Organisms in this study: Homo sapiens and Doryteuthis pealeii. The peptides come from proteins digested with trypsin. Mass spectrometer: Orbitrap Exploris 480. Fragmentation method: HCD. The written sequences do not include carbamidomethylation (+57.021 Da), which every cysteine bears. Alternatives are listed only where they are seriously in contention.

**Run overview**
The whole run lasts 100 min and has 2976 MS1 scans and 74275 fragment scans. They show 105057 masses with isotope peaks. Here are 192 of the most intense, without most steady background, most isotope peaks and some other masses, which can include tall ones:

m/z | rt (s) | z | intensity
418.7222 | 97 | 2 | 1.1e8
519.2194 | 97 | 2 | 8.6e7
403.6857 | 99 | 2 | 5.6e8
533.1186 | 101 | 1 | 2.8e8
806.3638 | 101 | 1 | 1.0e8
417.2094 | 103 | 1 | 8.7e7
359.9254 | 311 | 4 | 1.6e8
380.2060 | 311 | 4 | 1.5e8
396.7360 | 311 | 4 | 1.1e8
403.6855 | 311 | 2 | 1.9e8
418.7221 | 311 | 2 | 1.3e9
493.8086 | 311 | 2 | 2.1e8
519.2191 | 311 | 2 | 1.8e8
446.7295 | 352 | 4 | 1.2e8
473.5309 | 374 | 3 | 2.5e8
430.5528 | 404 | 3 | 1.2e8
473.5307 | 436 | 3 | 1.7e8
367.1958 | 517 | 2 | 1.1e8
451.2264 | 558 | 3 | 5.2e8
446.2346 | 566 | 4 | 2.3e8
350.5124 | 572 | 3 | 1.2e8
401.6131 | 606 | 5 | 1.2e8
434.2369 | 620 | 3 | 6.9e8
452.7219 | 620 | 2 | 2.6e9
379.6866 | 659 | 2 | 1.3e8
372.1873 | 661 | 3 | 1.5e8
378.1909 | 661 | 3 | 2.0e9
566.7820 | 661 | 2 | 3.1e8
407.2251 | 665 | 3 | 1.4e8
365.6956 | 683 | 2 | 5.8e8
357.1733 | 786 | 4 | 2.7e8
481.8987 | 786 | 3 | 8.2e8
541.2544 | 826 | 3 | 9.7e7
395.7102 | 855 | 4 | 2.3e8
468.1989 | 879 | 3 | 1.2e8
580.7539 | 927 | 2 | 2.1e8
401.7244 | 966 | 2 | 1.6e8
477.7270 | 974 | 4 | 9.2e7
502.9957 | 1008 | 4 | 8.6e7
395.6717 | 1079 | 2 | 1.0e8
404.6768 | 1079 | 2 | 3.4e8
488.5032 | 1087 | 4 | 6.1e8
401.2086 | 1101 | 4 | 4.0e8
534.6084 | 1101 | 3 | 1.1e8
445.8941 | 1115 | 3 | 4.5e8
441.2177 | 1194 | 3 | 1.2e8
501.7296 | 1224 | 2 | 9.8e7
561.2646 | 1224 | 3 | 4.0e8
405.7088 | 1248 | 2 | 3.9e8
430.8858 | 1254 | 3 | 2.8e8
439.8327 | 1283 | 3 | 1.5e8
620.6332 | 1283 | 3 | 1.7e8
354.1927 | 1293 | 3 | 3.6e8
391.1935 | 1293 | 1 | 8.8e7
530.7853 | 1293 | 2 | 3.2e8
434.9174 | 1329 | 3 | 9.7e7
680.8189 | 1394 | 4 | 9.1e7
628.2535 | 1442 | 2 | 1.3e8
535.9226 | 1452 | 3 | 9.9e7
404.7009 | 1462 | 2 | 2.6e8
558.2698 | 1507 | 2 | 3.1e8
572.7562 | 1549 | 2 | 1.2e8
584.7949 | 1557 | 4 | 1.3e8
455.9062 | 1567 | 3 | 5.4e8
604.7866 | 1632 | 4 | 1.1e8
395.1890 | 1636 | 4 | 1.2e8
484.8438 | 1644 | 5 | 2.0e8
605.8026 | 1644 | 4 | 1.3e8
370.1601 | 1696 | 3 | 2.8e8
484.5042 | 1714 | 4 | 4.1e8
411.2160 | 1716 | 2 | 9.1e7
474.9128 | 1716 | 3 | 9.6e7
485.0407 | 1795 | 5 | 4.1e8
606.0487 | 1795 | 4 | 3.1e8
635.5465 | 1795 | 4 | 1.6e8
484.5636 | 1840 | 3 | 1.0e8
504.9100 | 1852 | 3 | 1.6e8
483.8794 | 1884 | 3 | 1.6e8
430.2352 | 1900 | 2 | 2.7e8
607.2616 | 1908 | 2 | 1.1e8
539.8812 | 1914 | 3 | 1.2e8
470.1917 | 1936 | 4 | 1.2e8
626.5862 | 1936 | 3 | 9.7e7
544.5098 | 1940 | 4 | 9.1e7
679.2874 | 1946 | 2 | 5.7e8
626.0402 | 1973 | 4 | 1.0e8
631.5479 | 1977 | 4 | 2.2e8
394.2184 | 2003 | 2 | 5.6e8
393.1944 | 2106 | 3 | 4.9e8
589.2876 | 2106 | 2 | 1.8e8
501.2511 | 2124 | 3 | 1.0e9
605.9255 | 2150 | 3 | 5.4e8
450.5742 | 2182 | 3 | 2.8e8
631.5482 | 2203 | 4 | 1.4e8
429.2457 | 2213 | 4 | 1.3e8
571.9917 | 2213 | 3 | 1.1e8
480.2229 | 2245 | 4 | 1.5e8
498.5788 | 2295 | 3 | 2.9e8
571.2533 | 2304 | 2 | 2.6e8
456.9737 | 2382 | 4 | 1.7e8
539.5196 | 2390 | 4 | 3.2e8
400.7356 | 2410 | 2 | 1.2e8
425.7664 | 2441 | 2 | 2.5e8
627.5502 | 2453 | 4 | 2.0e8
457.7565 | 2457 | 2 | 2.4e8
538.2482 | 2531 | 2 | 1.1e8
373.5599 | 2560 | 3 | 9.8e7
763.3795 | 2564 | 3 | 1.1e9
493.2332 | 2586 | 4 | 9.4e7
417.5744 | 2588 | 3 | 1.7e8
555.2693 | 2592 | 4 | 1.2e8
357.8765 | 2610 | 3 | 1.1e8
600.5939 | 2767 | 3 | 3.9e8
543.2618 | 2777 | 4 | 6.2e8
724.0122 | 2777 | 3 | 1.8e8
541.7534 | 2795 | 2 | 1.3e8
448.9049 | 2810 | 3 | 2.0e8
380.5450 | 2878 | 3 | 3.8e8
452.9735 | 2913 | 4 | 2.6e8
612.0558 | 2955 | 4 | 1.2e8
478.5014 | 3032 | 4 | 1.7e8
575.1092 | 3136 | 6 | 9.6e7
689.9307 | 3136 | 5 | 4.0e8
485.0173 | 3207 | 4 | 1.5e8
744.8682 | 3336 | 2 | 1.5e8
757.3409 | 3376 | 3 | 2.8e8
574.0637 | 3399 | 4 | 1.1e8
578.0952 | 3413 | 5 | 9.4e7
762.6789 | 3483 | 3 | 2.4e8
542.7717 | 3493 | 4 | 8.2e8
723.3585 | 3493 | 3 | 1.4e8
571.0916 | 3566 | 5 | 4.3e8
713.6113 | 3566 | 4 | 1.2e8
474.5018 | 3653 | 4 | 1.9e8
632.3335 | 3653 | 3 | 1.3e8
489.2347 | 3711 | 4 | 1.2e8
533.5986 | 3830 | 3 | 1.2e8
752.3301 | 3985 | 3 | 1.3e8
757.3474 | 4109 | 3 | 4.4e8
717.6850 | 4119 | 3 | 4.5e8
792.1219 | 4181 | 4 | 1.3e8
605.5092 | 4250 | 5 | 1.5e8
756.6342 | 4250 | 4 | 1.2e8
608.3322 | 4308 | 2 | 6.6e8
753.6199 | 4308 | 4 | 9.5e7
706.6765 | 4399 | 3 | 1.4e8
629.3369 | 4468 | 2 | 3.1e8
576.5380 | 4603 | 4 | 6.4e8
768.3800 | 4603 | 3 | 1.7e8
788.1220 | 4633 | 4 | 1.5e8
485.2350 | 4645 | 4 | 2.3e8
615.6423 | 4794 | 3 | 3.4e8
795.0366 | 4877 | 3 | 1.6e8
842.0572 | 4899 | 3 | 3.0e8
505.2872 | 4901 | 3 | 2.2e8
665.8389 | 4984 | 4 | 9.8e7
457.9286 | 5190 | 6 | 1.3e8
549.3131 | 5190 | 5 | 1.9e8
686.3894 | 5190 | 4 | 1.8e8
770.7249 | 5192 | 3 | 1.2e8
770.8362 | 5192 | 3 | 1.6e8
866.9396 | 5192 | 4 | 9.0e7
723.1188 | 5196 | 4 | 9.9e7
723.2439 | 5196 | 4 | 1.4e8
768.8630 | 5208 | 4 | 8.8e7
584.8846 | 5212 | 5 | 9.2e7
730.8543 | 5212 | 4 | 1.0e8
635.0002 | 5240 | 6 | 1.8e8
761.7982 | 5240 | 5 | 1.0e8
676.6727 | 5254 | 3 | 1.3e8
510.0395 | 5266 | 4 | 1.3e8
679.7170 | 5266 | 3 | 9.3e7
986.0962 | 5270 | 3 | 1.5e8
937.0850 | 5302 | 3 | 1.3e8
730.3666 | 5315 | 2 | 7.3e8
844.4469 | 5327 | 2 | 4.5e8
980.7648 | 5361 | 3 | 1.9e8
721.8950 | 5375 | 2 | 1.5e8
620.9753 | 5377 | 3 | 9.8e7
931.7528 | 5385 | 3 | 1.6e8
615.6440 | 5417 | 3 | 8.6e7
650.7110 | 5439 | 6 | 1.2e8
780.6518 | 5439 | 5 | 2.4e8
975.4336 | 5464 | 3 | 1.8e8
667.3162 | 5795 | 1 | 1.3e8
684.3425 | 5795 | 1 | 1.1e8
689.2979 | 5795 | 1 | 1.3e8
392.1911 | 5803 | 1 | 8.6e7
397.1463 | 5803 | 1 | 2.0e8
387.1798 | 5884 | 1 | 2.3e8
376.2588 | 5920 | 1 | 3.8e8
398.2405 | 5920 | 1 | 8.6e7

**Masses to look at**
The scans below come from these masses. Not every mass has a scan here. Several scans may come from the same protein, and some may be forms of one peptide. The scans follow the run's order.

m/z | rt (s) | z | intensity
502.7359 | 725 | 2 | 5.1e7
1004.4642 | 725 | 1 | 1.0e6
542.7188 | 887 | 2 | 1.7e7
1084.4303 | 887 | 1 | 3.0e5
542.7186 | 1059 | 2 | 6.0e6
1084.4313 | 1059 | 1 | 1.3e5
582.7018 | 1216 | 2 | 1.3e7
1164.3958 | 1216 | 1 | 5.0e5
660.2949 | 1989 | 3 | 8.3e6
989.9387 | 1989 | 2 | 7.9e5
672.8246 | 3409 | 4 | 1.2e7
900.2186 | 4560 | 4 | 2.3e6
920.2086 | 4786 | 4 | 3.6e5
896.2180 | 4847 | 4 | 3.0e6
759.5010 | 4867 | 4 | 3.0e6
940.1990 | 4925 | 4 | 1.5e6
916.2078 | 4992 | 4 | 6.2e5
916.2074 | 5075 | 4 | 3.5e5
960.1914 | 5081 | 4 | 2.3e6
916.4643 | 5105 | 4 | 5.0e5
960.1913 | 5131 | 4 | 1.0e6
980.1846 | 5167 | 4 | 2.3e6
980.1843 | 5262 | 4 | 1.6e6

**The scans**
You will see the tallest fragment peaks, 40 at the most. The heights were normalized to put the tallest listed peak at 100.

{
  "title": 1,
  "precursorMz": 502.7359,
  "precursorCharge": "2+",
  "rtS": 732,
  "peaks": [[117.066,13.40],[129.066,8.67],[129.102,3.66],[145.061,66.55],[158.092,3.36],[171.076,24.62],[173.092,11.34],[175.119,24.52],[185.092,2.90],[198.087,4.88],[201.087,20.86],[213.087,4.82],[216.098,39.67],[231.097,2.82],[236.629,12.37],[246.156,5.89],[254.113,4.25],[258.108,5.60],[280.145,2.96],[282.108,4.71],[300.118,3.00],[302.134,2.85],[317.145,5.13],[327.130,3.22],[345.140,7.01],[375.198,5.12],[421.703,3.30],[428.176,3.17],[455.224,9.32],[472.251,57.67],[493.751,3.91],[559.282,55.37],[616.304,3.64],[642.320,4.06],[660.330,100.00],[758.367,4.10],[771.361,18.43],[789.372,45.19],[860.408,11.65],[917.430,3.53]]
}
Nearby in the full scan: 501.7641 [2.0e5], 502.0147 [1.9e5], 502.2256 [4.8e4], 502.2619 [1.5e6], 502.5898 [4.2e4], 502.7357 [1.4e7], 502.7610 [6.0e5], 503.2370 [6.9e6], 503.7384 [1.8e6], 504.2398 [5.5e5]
What it could be:
* SGAETSPAER [high]
Marked peaks: 175.119 y1, 375.198 y3, 472.251 y4, 559.282 y5, 280.145 y5²⁺, 660.330 y6, 789.372 y7, 860.408 y8, 917.430 y9, 145.061 b2, 216.098 b3, 345.140 b4, 158.092 y1-NH3, 455.224 y4-NH3, 642.320 y6-H2O, 771.361 y7-H2O, 421.703 y8-H2O²⁺, 198.087 b3-H2O, 327.130 b4-H2O, 428.176 b5-H2O, 117.066 a2, 317.145 a4, 129.066 GA internal, 173.092 AE-CO internal, 185.092 SP internal, 201.087 AE internal, 213.087 ET-H2O internal, 231.097 ET internal, 258.108 GAE internal, 302.134 AET internal

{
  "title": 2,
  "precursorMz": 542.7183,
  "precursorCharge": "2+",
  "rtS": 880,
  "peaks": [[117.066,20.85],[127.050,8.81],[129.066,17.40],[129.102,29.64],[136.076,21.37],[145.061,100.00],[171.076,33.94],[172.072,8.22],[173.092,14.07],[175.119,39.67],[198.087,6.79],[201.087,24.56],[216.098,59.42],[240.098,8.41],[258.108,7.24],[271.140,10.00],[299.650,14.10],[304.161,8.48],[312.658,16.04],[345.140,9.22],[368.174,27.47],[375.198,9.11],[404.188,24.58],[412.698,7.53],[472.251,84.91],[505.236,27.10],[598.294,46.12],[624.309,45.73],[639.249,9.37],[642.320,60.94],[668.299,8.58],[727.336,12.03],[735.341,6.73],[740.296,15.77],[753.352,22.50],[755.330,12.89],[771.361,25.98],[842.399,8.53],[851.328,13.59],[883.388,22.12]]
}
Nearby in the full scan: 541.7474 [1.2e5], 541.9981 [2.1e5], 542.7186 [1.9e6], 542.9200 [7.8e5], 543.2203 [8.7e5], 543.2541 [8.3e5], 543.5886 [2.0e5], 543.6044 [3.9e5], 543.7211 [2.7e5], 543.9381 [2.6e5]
Relative to scan 1, this peptide measures about 79.96 Da heavier. Shared peaks include scan 1's b2, b3, b4, y1, y3 and y4. Moved by the same mass: scan 1's y5 to 639.249, y6 to 740.296.
What it could be:
* SGAETS[+79.9663]PAER [high]
Marked peaks: 175.119 y1, 304.161 y2, 375.198 y3, 472.251 y4, 639.249 y5, 740.296 y6, 145.061 b2, 216.098 b3, 345.140 b4, 271.140 y5-H3PO4²⁺, 642.320 y6-H3PO4, 771.361 y7-H3PO4, 851.328 y7-H2O, 842.399 y8-H3PO4, 127.050 b2-H2O, 198.087 b3-H2O, 117.066 a2, 129.066 GA internal, 173.092 AE-CO internal, 201.087 AE internal, 240.098 GAE-H2O internal, 258.108 GAE internal

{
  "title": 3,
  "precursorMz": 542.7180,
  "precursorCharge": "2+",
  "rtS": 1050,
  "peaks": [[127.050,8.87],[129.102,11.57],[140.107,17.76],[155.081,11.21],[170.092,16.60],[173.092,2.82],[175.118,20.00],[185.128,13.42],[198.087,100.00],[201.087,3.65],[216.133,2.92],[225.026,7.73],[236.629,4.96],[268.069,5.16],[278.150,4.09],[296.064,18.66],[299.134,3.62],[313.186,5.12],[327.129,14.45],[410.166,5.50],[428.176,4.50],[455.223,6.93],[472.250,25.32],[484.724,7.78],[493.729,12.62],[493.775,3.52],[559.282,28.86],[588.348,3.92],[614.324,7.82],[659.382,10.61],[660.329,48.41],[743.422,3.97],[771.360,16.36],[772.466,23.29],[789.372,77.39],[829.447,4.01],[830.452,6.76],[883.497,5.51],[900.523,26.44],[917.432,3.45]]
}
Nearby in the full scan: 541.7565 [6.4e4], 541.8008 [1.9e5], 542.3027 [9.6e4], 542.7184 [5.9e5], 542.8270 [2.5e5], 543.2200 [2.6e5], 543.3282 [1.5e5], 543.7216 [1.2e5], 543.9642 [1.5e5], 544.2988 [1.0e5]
Compared with scan 1, the neutral mass is about 79.96 Da heavier. Recurring here: that scan's y1, y4, y5, y6, y7 and y9. Shifted by that mass: that scan's b2 to 225.026, b3 to 296.064.
What it could be:
* S[+79.9663]GAETSPAER [high]
Marked peaks: 175.118 y1, 472.250 y4, 559.282 y5, 660.329 y6, 789.372 y7, 917.432 y9, 225.026 b2, 296.064 b3, 455.223 y4-NH3, 771.360 y7-H2O, 127.050 b2-H3PO4, 198.087 b3-H3PO4, 327.129 b4-H3PO4, 428.176 b5-H3PO4, 268.069 a3, 493.729 precursor-H3PO4²⁺, 173.092 AE-CO internal, 201.087 AE internal

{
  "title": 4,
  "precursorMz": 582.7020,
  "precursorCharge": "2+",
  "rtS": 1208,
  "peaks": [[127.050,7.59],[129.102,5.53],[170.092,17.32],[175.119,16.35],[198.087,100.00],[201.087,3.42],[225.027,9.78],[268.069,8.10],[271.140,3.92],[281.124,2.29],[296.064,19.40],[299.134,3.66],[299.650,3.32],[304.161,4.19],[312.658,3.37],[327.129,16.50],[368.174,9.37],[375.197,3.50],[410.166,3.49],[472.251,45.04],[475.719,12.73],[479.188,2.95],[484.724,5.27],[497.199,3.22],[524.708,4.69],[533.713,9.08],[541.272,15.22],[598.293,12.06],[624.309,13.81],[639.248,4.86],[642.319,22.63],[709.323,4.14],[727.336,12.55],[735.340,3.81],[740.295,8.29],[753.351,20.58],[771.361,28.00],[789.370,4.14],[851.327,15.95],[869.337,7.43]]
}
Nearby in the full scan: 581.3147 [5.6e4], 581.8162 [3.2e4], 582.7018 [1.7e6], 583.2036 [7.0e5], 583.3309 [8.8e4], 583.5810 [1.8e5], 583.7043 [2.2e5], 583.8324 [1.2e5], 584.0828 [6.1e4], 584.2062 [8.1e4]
Against scan 2, this peptide measures about 79.97 Da heavier. The peaks in common include scan 2's y1, y2, y3, y4, y5 and y6. Shifted by that mass: scan 2's b2 to 225.027, b3 to 296.064.
What it could be:
* S[+79.9663]GAETS[+79.9663]PAER [high]
Marked peaks: 175.119 y1, 304.161 y2, 375.197 y3, 472.251 y4, 639.248 y5, 740.295 y6, 869.337 y7, 225.027 b2, 296.064 b3, 541.272 y5-H3PO4, 271.140 y5-H3PO4²⁺, 642.319 y6-H3PO4, 771.361 y7-H3PO4, 851.327 y7-H2O, 127.050 b2-H3PO4, 198.087 b3-H3PO4, 327.129 b4-H3PO4, 268.069 a3, 533.713 precursor-H3PO4²⁺, 201.087 AE internal

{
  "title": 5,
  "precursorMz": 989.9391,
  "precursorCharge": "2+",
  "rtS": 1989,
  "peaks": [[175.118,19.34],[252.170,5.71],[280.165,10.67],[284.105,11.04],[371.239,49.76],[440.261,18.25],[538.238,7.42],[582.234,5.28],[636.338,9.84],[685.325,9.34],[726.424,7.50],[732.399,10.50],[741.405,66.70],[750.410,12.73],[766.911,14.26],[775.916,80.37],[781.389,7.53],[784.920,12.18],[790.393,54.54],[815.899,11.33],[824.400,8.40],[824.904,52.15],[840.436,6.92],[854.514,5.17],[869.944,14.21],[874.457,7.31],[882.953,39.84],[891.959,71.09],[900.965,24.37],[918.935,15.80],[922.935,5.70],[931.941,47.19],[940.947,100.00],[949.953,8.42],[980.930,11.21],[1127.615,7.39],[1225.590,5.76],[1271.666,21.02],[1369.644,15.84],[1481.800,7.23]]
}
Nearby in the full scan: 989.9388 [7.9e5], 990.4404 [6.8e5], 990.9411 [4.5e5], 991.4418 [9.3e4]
What it could be:
* MTS[+79.9663]PIGSGSEKSAKS[+79.9663]PVR [fairly high]
* MT[+79.9663]SPIGSGSEKSAKS[+79.9663]PVR [very low]
Marked peaks (best match): 175.118 y1, 371.239 y3, 538.238 y4, 824.400 y7, 1225.590 y11, 1369.644 y13, 685.325 y13²⁺, 790.393 y15²⁺, 440.261 y4-H3PO4, 726.424 y7-H3PO4, 854.514 y8-H3PO4, 1127.615 y11-H3PO4, 1271.666 y13-H3PO4, 636.338 y13-H3PO4²⁺, 1481.800 y15-H3PO4, 741.405 y15-H3PO4²⁺, 781.389 y15-H2O²⁺, 824.904 y16-H3PO4²⁺, 940.947 precursor-H3PO4²⁺, 980.930 precursor-H2O²⁺

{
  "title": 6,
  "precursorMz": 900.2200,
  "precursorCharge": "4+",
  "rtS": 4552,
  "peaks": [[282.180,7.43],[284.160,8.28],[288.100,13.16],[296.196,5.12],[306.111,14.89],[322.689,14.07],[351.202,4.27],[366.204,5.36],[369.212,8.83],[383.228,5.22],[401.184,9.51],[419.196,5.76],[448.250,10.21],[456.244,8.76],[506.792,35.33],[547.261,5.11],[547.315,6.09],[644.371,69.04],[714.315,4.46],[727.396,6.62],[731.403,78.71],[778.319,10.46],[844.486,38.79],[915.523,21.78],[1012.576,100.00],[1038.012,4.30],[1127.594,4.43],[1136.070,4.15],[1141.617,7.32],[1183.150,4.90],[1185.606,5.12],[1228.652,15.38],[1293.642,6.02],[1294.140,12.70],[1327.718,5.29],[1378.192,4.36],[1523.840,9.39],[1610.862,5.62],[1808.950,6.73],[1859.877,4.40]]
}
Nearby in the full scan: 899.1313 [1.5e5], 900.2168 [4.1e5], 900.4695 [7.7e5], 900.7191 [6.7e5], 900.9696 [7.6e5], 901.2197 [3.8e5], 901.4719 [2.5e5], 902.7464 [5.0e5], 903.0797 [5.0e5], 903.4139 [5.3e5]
What it could be:
* AM[+15.9949]SLQCAPTEKPLSDTIKSPVVSEPAISPVSSVR [high]
Marked peaks: 448.250 y4, 547.315 y5, 644.371 y6, 322.689 y6²⁺, 731.403 y7, 366.204 y7²⁺, 844.486 y8, 915.523 y9, 1012.576 y10, 506.792 y10²⁺, 1141.617 y11, 1228.652 y12, 1327.718 y13, 1523.840 y15, 1610.862 y16, 1183.150 y23²⁺, 306.111 b3, 419.196 b4, 778.319 b7, 1859.877 b17, 1038.012 b19²⁺, 1136.070 b21²⁺, 1185.606 b22²⁺, 1293.642 b24²⁺, 288.100 b3-H2O, 401.184 b4-H2O, 282.180 PAI internal, 284.160 SPV internal, 296.196 PVV internal, 369.212 PAIS internal, 383.228 SPVV internal, 456.244 PTEK internal, 1294.140 b24²⁺ 13C

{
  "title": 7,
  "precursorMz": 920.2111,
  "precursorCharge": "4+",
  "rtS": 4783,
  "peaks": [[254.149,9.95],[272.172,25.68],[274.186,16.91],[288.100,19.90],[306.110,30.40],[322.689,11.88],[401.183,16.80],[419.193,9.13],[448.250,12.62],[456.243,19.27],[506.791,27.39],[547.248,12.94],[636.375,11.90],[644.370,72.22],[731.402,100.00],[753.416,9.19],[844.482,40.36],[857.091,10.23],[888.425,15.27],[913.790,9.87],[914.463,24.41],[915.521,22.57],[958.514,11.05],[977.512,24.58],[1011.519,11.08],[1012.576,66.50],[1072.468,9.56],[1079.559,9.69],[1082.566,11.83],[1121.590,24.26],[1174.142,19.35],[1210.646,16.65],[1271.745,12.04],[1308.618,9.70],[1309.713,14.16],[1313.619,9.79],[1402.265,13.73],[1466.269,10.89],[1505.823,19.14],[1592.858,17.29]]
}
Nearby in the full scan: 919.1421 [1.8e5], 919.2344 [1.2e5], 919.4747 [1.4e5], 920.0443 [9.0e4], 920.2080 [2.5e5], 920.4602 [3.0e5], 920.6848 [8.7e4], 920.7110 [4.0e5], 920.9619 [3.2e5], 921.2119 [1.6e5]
Compared with scan 6, this peptide measures about 79.96 Da heavier. Recurring here: that scan's y4, y6, y6²⁺, y7, y8, y9, y10 and y10²⁺. Shifted by that mass: that scan's y12 to 1308.618.
What it could be:
* AM[+15.9949]SLQCAPTEKPLSDTIKSPVVS[+79.9663]EPAISPVSSVR [fairly high]
Marked peaks: 274.186 y2, 448.250 y4, 644.370 y6, 322.689 y6²⁺, 731.402 y7, 844.482 y8, 915.521 y9, 1012.576 y10, 506.791 y10²⁺, 1308.618 y12, 306.110 b3, 419.193 b4, 547.248 b5, 1210.646 y12-H3PO4, 1309.713 y13-H3PO4, 1505.823 y15-H3PO4, 753.416 y15-H3PO4²⁺, 1592.858 y16-H3PO4, 1174.142 y23-H3PO4²⁺, 288.100 b3-H2O, 401.183 b4-H2O, 456.243 PTEK internal

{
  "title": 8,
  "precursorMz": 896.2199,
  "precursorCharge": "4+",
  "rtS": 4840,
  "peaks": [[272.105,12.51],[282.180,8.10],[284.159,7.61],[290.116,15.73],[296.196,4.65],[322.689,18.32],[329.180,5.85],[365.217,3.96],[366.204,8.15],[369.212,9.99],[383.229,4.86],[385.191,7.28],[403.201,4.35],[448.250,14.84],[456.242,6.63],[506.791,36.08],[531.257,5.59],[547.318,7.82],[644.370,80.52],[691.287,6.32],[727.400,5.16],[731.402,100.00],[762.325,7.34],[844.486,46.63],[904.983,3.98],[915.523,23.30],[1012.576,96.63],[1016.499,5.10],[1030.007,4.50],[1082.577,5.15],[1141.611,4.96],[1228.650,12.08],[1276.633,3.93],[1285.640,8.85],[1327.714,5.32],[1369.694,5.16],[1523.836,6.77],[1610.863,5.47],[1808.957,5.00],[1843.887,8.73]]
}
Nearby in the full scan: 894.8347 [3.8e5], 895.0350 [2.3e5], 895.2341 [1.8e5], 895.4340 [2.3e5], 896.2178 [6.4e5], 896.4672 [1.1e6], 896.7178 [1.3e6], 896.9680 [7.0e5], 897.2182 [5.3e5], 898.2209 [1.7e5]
Against scan 6, this peptide measures about 16.00 Da lighter. The peaks in common include that scan's y9, y10, y10²⁺, y11, y12, y13, y15 and y16. Shifted by that mass, divided by the ion's charge: that scan's b3 to 290.116, b4 to 403.201, b7 to 762.325, b17 to 1843.887, b19²⁺ to 1030.007.
What it could be:
* AMSLQCAPTEKPLSDTIKSPVVSEPAISPVSSVR [high]
Marked peaks: 448.250 y4, 547.318 y5, 644.370 y6, 322.689 y6²⁺, 731.402 y7, 366.204 y7²⁺, 844.486 y8, 915.523 y9, 1012.576 y10, 506.791 y10²⁺, 1141.611 y11, 1228.650 y12, 1327.714 y13, 1523.836 y15, 1610.863 y16, 290.116 b3, 403.201 b4, 531.257 b5, 691.287 b6, 762.325 b7, 1843.887 b17, 1030.007 b19²⁺, 1285.640 b24²⁺, 1369.694 b26²⁺, 272.105 b3-H2O, 385.191 b4-H2O, 1276.633 b24-H2O²⁺, 282.180 PAI internal, 284.159 SPV internal, 296.196 PVV internal, 329.180 SLQ internal, 369.212 PAIS internal, 383.229 SPVV internal, 456.242 PTEK internal

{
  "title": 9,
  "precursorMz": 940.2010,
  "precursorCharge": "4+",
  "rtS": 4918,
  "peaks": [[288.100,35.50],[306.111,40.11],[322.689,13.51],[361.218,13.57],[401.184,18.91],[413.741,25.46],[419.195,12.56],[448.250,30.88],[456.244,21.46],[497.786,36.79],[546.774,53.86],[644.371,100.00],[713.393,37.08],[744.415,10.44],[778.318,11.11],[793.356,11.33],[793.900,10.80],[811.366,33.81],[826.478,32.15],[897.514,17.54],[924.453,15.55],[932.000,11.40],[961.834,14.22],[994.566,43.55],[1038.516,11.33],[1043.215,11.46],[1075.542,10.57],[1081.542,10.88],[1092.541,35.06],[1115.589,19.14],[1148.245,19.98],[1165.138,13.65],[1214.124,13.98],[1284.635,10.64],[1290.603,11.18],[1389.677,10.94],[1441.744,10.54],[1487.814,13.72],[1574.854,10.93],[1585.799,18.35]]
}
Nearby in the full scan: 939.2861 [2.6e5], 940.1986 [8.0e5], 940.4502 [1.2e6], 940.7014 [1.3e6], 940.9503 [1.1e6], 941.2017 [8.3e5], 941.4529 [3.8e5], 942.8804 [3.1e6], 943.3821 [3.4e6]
Against scan 7, this peptide measures about 79.96 Da heavier. Shared peaks include scan 7's b3, b4, y4, y6 and y6²⁺. Moved by the same mass, divided by the ion's charge: scan 7's y7 to 811.366, y8 to 924.453, y10 to 1092.541, y10²⁺ to 546.774.
What it could be:
* AM[+15.9949]SLQCAPTEKPLSDTIKSPVVS[+79.9663]EPAIS[+79.9663]PVSSVR [low]
* AM[+15.9949]SLQCAPTEKPLSDTIKS[+79.9663]PVVSEPAIS[+79.9663]PVSSVR [very low]
* AM[+15.9949]SLQCAPTEKPLS[+79.9663]DTIKSPVVSEPAIS[+79.9663]PVSSVR [very low]
Marked peaks (best match): 361.218 y3, 448.250 y4, 644.371 y6, 322.689 y6²⁺, 811.366 y7, 924.453 y8, 1092.541 y10, 546.774 y10²⁺, 306.111 b3, 419.195 b4, 778.318 b7, 713.393 y7-H3PO4, 793.356 y7-H2O, 826.478 y8-H3PO4, 413.741 y8-H3PO4²⁺, 897.514 y9-H3PO4, 994.566 y10-H3PO4, 497.786 y10-H3PO4²⁺, 1290.603 y12-H3PO4, 1389.677 y13-H3PO4, 1585.799 y15-H3PO4, 1214.124 y23-H3PO4²⁺, 1441.744 y27-H3PO4²⁺, 288.100 b3-H2O, 401.184 b4-H2O, 1284.635 b24-H3PO4²⁺, 456.244 PTEK internal

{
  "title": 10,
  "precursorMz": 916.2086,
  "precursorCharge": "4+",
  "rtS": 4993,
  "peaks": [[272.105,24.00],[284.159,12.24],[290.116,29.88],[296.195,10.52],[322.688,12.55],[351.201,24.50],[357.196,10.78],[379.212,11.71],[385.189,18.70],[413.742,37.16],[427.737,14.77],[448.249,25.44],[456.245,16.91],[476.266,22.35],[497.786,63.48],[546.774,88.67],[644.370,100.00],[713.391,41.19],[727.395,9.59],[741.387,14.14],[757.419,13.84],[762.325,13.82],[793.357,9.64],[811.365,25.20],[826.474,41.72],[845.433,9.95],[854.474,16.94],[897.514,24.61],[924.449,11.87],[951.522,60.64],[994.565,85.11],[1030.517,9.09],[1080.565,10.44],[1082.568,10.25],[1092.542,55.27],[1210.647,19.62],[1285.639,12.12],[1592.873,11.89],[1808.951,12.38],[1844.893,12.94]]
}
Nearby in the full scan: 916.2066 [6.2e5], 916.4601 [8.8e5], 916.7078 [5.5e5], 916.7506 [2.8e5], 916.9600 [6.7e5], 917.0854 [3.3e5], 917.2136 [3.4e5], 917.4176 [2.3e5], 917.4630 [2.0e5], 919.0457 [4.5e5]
Compared with scan 7, the neutral mass is about 16.01 Da lighter. Recurring here: scan 7's y4, y6 and y6²⁺.
What it could be:
* AMSLQCAPTEKPLSDTIKSPVVSEPAIS[+79.9663]PVSSVR [fairly high]
Marked peaks: 448.249 y4, 644.370 y6, 322.688 y6²⁺, 811.365 y7, 924.449 y8, 1092.542 y10, 546.774 y10²⁺, 290.116 b3, 762.325 b7, 1285.639 b24²⁺, 713.391 y7-H3PO4, 793.357 y7-H2O, 357.196 y7-H3PO4²⁺, 826.474 y8-H3PO4, 413.742 y8-H3PO4²⁺, 897.514 y9-H3PO4, 994.565 y10-H3PO4, 497.786 y10-H3PO4²⁺, 1210.647 y12-H3PO4, 272.105 b3-H2O, 385.189 b4-H2O, 284.159 SPV internal, 296.195 PVV internal, 456.245 PTEK internal

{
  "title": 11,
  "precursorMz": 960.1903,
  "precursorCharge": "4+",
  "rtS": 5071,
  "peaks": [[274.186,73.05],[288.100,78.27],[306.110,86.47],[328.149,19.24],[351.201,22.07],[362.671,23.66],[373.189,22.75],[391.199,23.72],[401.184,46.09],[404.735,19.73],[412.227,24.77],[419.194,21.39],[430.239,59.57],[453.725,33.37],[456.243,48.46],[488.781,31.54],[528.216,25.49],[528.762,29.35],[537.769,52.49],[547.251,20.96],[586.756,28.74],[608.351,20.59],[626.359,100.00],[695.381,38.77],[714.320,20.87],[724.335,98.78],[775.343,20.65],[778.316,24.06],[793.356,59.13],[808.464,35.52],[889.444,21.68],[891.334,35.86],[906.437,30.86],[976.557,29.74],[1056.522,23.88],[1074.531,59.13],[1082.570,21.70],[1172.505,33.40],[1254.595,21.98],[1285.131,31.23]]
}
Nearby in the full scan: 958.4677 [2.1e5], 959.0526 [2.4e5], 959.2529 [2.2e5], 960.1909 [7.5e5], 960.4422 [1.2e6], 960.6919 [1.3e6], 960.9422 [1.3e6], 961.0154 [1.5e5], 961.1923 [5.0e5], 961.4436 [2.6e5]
What it could be:
* AM[+15.9949]SLQCAPTEKPLSDTIKS[+79.9663]PVVSEPAIS[+79.9663]PVSS[+79.9663]VR [low]
* AM[+15.9949]SLQCAPTEKPLSDTIKS[+79.9663]PVVSEPAIS[+79.9663]PVS[+79.9663]SVR [very low]
* AM[+15.9949]SLQCAPTEKPLSDTIKSPVVS[+79.9663]EPAIS[+79.9663]PVSS[+79.9663]VR [very low]
* AM[+15.9949]SLQCAPTEKPLS[+79.9663]DTIKSPVVSEPAIS[+79.9663]PVSS[+79.9663]VR [very low]
Marked peaks (best match): 274.186 y2, 528.216 y4, 724.335 y6, 362.671 y6²⁺, 891.334 y7, 1172.505 y10, 586.756 y10²⁺, 306.110 b3, 419.194 b4, 547.251 b5, 778.316 b7, 430.239 y4-H3PO4, 626.359 y6-H3PO4, 793.356 y7-H3PO4, 906.437 y8-H3PO4, 453.725 y8-H3PO4²⁺, 1074.531 y10-H3PO4, 537.769 y10-H3PO4²⁺, 288.100 b3-H2O, 401.184 b4-H2O, 714.320 b7-CH4SO, 391.199 a4, 328.149 PTE internal, 456.243 PTEK internal

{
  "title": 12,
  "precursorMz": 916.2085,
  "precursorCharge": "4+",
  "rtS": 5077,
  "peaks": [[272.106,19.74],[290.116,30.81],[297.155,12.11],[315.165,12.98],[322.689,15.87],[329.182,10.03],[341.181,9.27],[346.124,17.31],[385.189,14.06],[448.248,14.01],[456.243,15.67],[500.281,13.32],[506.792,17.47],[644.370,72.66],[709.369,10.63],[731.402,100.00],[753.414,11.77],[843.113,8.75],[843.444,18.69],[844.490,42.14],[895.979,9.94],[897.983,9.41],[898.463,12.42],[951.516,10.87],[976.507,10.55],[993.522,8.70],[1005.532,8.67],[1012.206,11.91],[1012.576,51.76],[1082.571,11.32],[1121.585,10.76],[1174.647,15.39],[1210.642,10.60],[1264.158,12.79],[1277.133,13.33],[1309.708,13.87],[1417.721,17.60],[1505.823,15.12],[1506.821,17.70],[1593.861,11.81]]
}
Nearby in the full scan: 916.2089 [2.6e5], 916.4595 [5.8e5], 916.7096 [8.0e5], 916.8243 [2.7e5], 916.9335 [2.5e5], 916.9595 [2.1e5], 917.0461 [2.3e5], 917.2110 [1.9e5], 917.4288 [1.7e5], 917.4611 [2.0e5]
The same precursor as scan 10. A modification may sit on another residue here, which would move the fragments between the two sites. Recurring here: scan 10's b3, y4, y6 and y6²⁺.
What it could be:
* AMSLQCAPTEKPLSDTIKSPVVS[+79.9663]EPAISPVSSVR [fairly high]
Marked peaks: 448.248 y4, 644.370 y6, 322.689 y6²⁺, 731.402 y7, 844.490 y8, 1012.576 y10, 506.792 y10²⁺, 290.116 b3, 1210.642 y12-H3PO4, 1309.708 y13-H3PO4, 1505.823 y15-H3PO4, 753.414 y15-H3PO4²⁺, 272.106 b3-H2O, 385.189 b4-H2O, 329.182 SLQ internal, 456.243 PTEK internal, 1506.821 y15-H3PO4 13C

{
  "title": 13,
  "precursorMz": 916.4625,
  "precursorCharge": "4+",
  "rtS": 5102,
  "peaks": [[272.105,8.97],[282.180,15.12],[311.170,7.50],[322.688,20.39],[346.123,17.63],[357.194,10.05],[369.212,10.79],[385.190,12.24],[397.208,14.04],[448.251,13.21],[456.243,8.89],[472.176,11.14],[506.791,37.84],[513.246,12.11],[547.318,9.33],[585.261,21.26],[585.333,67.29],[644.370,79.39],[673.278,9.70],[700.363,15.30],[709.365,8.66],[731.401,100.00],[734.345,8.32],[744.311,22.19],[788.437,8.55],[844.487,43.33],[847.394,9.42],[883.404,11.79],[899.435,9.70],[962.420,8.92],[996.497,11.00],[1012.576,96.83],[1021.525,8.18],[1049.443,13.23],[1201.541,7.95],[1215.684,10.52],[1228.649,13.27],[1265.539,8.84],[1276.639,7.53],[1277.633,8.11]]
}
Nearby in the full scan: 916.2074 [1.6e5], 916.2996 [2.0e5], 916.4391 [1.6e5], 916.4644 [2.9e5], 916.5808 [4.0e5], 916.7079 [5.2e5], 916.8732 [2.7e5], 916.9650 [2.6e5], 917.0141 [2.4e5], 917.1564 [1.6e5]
What it could be:
* AMS[+79.9663]LQCAPTEKPLSDTIKSPVVSEPAISPVSSVR via the M+1 peak [fairly high]
Marked peaks: 448.251 y4, 547.318 y5, 644.370 y6, 322.688 y6²⁺, 731.401 y7, 844.487 y8, 1012.576 y10, 506.791 y10²⁺, 1228.649 y12, 272.105 b3-H3PO4, 385.190 b4-H3PO4, 513.246 b5-H3PO4, 673.278 b6-H3PO4, 744.311 b7-H3PO4, 1276.639 b24-H3PO4²⁺, 282.180 PAI internal, 369.212 PAIS internal, 456.243 PTEK internal

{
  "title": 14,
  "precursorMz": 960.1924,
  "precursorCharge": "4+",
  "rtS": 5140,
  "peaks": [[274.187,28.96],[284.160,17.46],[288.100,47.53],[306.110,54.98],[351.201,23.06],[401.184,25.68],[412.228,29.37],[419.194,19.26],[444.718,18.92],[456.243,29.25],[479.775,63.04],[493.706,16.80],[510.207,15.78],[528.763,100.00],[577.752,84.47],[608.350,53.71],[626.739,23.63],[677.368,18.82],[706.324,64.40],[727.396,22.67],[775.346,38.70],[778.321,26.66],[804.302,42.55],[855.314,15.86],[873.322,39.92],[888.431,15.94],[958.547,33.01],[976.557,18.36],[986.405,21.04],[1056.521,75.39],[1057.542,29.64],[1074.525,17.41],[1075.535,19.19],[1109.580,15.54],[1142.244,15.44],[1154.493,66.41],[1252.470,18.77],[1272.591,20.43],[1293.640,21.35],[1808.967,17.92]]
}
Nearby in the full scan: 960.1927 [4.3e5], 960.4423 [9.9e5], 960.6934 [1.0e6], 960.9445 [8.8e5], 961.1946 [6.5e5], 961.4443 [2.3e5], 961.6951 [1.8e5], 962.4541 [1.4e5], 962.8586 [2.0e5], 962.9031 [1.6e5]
Compared with scan 7, this peptide measures about 159.93 Da heavier. Shared peaks include that scan's b3, b4 and y2. Shifted by that mass: scan 7's y6 to 804.302.
What it could be:
* AM[+15.9949]SLQCAPTEKPLSDTIKSPVVSEPAIS[+79.9663]PVS[+79.9663]S[+79.9663]VR [fairly high]
Marked peaks: 274.187 y2, 804.302 y6, 1252.470 y10, 626.739 y10²⁺, 306.110 b3, 419.194 b4, 778.321 b7, 1293.640 b24²⁺, 510.207 y4-H3PO4, 706.324 y6-H3PO4, 873.322 y7-H3PO4, 986.405 y8-H3PO4, 493.706 y8-H3PO4²⁺, 1154.493 y10-H3PO4, 577.752 y10-H3PO4²⁺, 288.100 b3-H2O, 401.184 b4-H2O, 284.160 SPV internal, 456.243 PTEK internal

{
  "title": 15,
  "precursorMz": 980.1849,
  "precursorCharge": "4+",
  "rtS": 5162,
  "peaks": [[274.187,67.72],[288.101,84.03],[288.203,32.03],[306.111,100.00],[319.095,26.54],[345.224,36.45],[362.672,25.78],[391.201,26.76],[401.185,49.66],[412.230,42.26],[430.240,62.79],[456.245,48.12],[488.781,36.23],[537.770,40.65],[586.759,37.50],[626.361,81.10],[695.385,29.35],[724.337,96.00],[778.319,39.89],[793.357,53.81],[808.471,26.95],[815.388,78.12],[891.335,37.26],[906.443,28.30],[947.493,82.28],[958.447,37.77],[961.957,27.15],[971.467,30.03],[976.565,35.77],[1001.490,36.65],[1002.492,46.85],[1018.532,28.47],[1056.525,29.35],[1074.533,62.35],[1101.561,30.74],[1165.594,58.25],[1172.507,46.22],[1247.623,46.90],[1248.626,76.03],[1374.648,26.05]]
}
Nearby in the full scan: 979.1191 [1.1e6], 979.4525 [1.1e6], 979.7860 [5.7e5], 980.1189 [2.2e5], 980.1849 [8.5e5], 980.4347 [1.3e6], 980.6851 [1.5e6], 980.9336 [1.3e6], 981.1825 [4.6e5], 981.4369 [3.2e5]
What it could be:
* AM[+15.9949]SLQCAPTEKPLS[+79.9663]DTIKS[+79.9663]PVVSEPAIS[+79.9663]PVSS[+79.9663]VR [very low]
* AM[+15.9949]SLQCAPTEKPLSDTIKS[+79.9663]PVVS[+79.9663]EPAIS[+79.9663]PVSS[+79.9663]VR [very low]
* AM[+15.9949]SLQCAPTEKPLSDT[+79.9663]IKS[+79.9663]PVVSEPAIS[+79.9663]PVSS[+79.9663]VR [very low]
* AM[+15.9949]SLQCAPT[+79.9663]EKPLSDTIKS[+79.9663]PVVSEPAIS[+79.9663]PVSS[+79.9663]VR [very low]
Marked peaks (best match): 274.187 y2, 724.337 y6, 362.672 y6²⁺, 891.335 y7, 1172.507 y10, 586.759 y10²⁺, 306.111 b3, 778.319 b7, 430.240 y4-H3PO4, 626.361 y6-H3PO4, 793.357 y7-H3PO4, 906.443 y8-H3PO4, 1074.533 y10-H3PO4, 537.770 y10-H3PO4²⁺, 288.101 b3-H2O, 401.185 b4-H2O, 456.245 PTEK internal

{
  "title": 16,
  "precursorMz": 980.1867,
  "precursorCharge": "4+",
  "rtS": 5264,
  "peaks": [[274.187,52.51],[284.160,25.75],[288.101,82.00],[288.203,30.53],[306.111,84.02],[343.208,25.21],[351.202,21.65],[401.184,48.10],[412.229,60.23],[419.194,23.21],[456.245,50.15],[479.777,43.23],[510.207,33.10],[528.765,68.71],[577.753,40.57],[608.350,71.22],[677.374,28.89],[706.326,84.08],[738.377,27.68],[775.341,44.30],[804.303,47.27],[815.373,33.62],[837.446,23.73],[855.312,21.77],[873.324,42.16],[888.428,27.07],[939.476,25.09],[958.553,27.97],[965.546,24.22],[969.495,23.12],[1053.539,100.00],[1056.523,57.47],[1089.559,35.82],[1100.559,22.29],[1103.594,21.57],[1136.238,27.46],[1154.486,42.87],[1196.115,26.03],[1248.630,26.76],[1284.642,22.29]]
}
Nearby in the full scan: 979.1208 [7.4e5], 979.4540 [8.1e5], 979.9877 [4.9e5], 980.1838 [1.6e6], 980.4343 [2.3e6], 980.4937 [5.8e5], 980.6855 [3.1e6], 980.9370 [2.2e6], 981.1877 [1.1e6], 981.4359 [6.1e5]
What it could be:
* AM[+15.9949]SLQCAPTEKPLSDTIKS[+79.9663]PVVSEPAIS[+79.9663]PVS[+79.9663]S[+79.9663]VR [very low]
* AM[+15.9949]SLQCAPTEKPLS[+79.9663]DTIKSPVVSEPAIS[+79.9663]PVS[+79.9663]S[+79.9663]VR [very low]
* AM[+15.9949]SLQCAPTEKPLSDTIKSPVVS[+79.9663]EPAIS[+79.9663]PVS[+79.9663]S[+79.9663]VR [very low]
Marked peaks (best match): 274.187 y2, 804.303 y6, 306.111 b3, 419.194 b4, 343.208 y3-H3PO4, 510.207 y4-H3PO4, 706.326 y6-H3PO4, 873.324 y7-H3PO4, 1154.486 y10-H3PO4, 577.753 y10-H3PO4²⁺, 288.101 b3-H2O, 401.184 b4-H2O, 1284.642 b24-H3PO4²⁺, 456.245 PTEK internal

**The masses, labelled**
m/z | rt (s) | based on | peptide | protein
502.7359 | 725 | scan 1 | SGAETSPAER | NF220
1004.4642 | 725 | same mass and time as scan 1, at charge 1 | SGAETSPAER | NF220
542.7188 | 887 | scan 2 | SGAETS[+79.9663]PAER | NF220
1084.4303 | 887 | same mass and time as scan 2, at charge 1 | SGAETS[+79.9663]PAER | NF220
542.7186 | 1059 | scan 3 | S[+79.9663]GAETSPAER | NF220
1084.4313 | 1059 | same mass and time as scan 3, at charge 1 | S[+79.9663]GAETSPAER | NF220
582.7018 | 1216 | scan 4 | S[+79.9663]GAETS[+79.9663]PAER | NF220
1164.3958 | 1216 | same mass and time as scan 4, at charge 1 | S[+79.9663]GAETS[+79.9663]PAER | NF220
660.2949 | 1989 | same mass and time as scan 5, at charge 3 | MTS[+79.9663]PIGSGSEKSAKS[+79.9663]PVR (site uncertain) | NF220
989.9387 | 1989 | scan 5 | MTS[+79.9663]PIGSGSEKSAKS[+79.9663]PVR (site uncertain) | NF220
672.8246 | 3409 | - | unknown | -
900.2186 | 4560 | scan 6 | AM[+15.9949]SLQCAPTEKPLSDTIKSPVVSEPAISPVSSVR | NF220
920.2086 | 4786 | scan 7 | AM[+15.9949]SLQCAPTEKPLSDTIKSPVVS[+79.9663]EPAISPVSSVR | NF220
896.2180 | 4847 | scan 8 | AMSLQCAPTEKPLSDTIKSPVVSEPAISPVSSVR | NF220
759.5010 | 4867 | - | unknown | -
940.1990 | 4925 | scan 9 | AM[+15.9949]SLQCAPTEKPLSDTIKSPVVS[+79.9663]EPAIS[+79.9663]PVSSVR (site uncertain) | NF220
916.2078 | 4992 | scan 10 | AMSLQCAPTEKPLSDTIKSPVVSEPAIS[+79.9663]PVSSVR | NF220
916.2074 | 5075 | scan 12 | AMSLQCAPTEKPLSDTIKSPVVS[+79.9663]EPAISPVSSVR | NF220
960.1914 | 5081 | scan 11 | AM[+15.9949]SLQCAPTEKPLSDTIKS[+79.9663]PVVSEPAIS[+79.9663]PVSS[+79.9663]VR (only a guess) | NF220, if the peptide is right
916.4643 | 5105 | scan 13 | AMS[+79.9663]LQCAPTEKPLSDTIKSPVVSEPAISPVSSVR via the M+1 peak | NF220
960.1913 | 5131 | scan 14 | AM[+15.9949]SLQCAPTEKPLSDTIKSPVVSEPAIS[+79.9663]PVS[+79.9663]S[+79.9663]VR | NF220
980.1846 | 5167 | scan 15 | AM[+15.9949]SLQCAPTEKPLS[+79.9663]DTIKS[+79.9663]PVVSEPAIS[+79.9663]PVSS[+79.9663]VR (only a guess) | NF220, if the peptide is right
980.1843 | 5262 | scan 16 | AM[+15.9949]SLQCAPTEKPLSDTIKS[+79.9663]PVVSEPAIS[+79.9663]PVS[+79.9663]S[+79.9663]VR (only a guess) | NF220, if the peptide is right

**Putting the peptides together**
- Scans 1, 2, 3, 4, 5, 6, 7, 8, 9, 10, 12, 13 and 14: 3 peptides of Neurofilament protein (NF220, Q25388, Doryteuthis pealeii). These scans cover residues 671-732 of its 1200 residues. Scans 11, 15 and 16 may belong here too.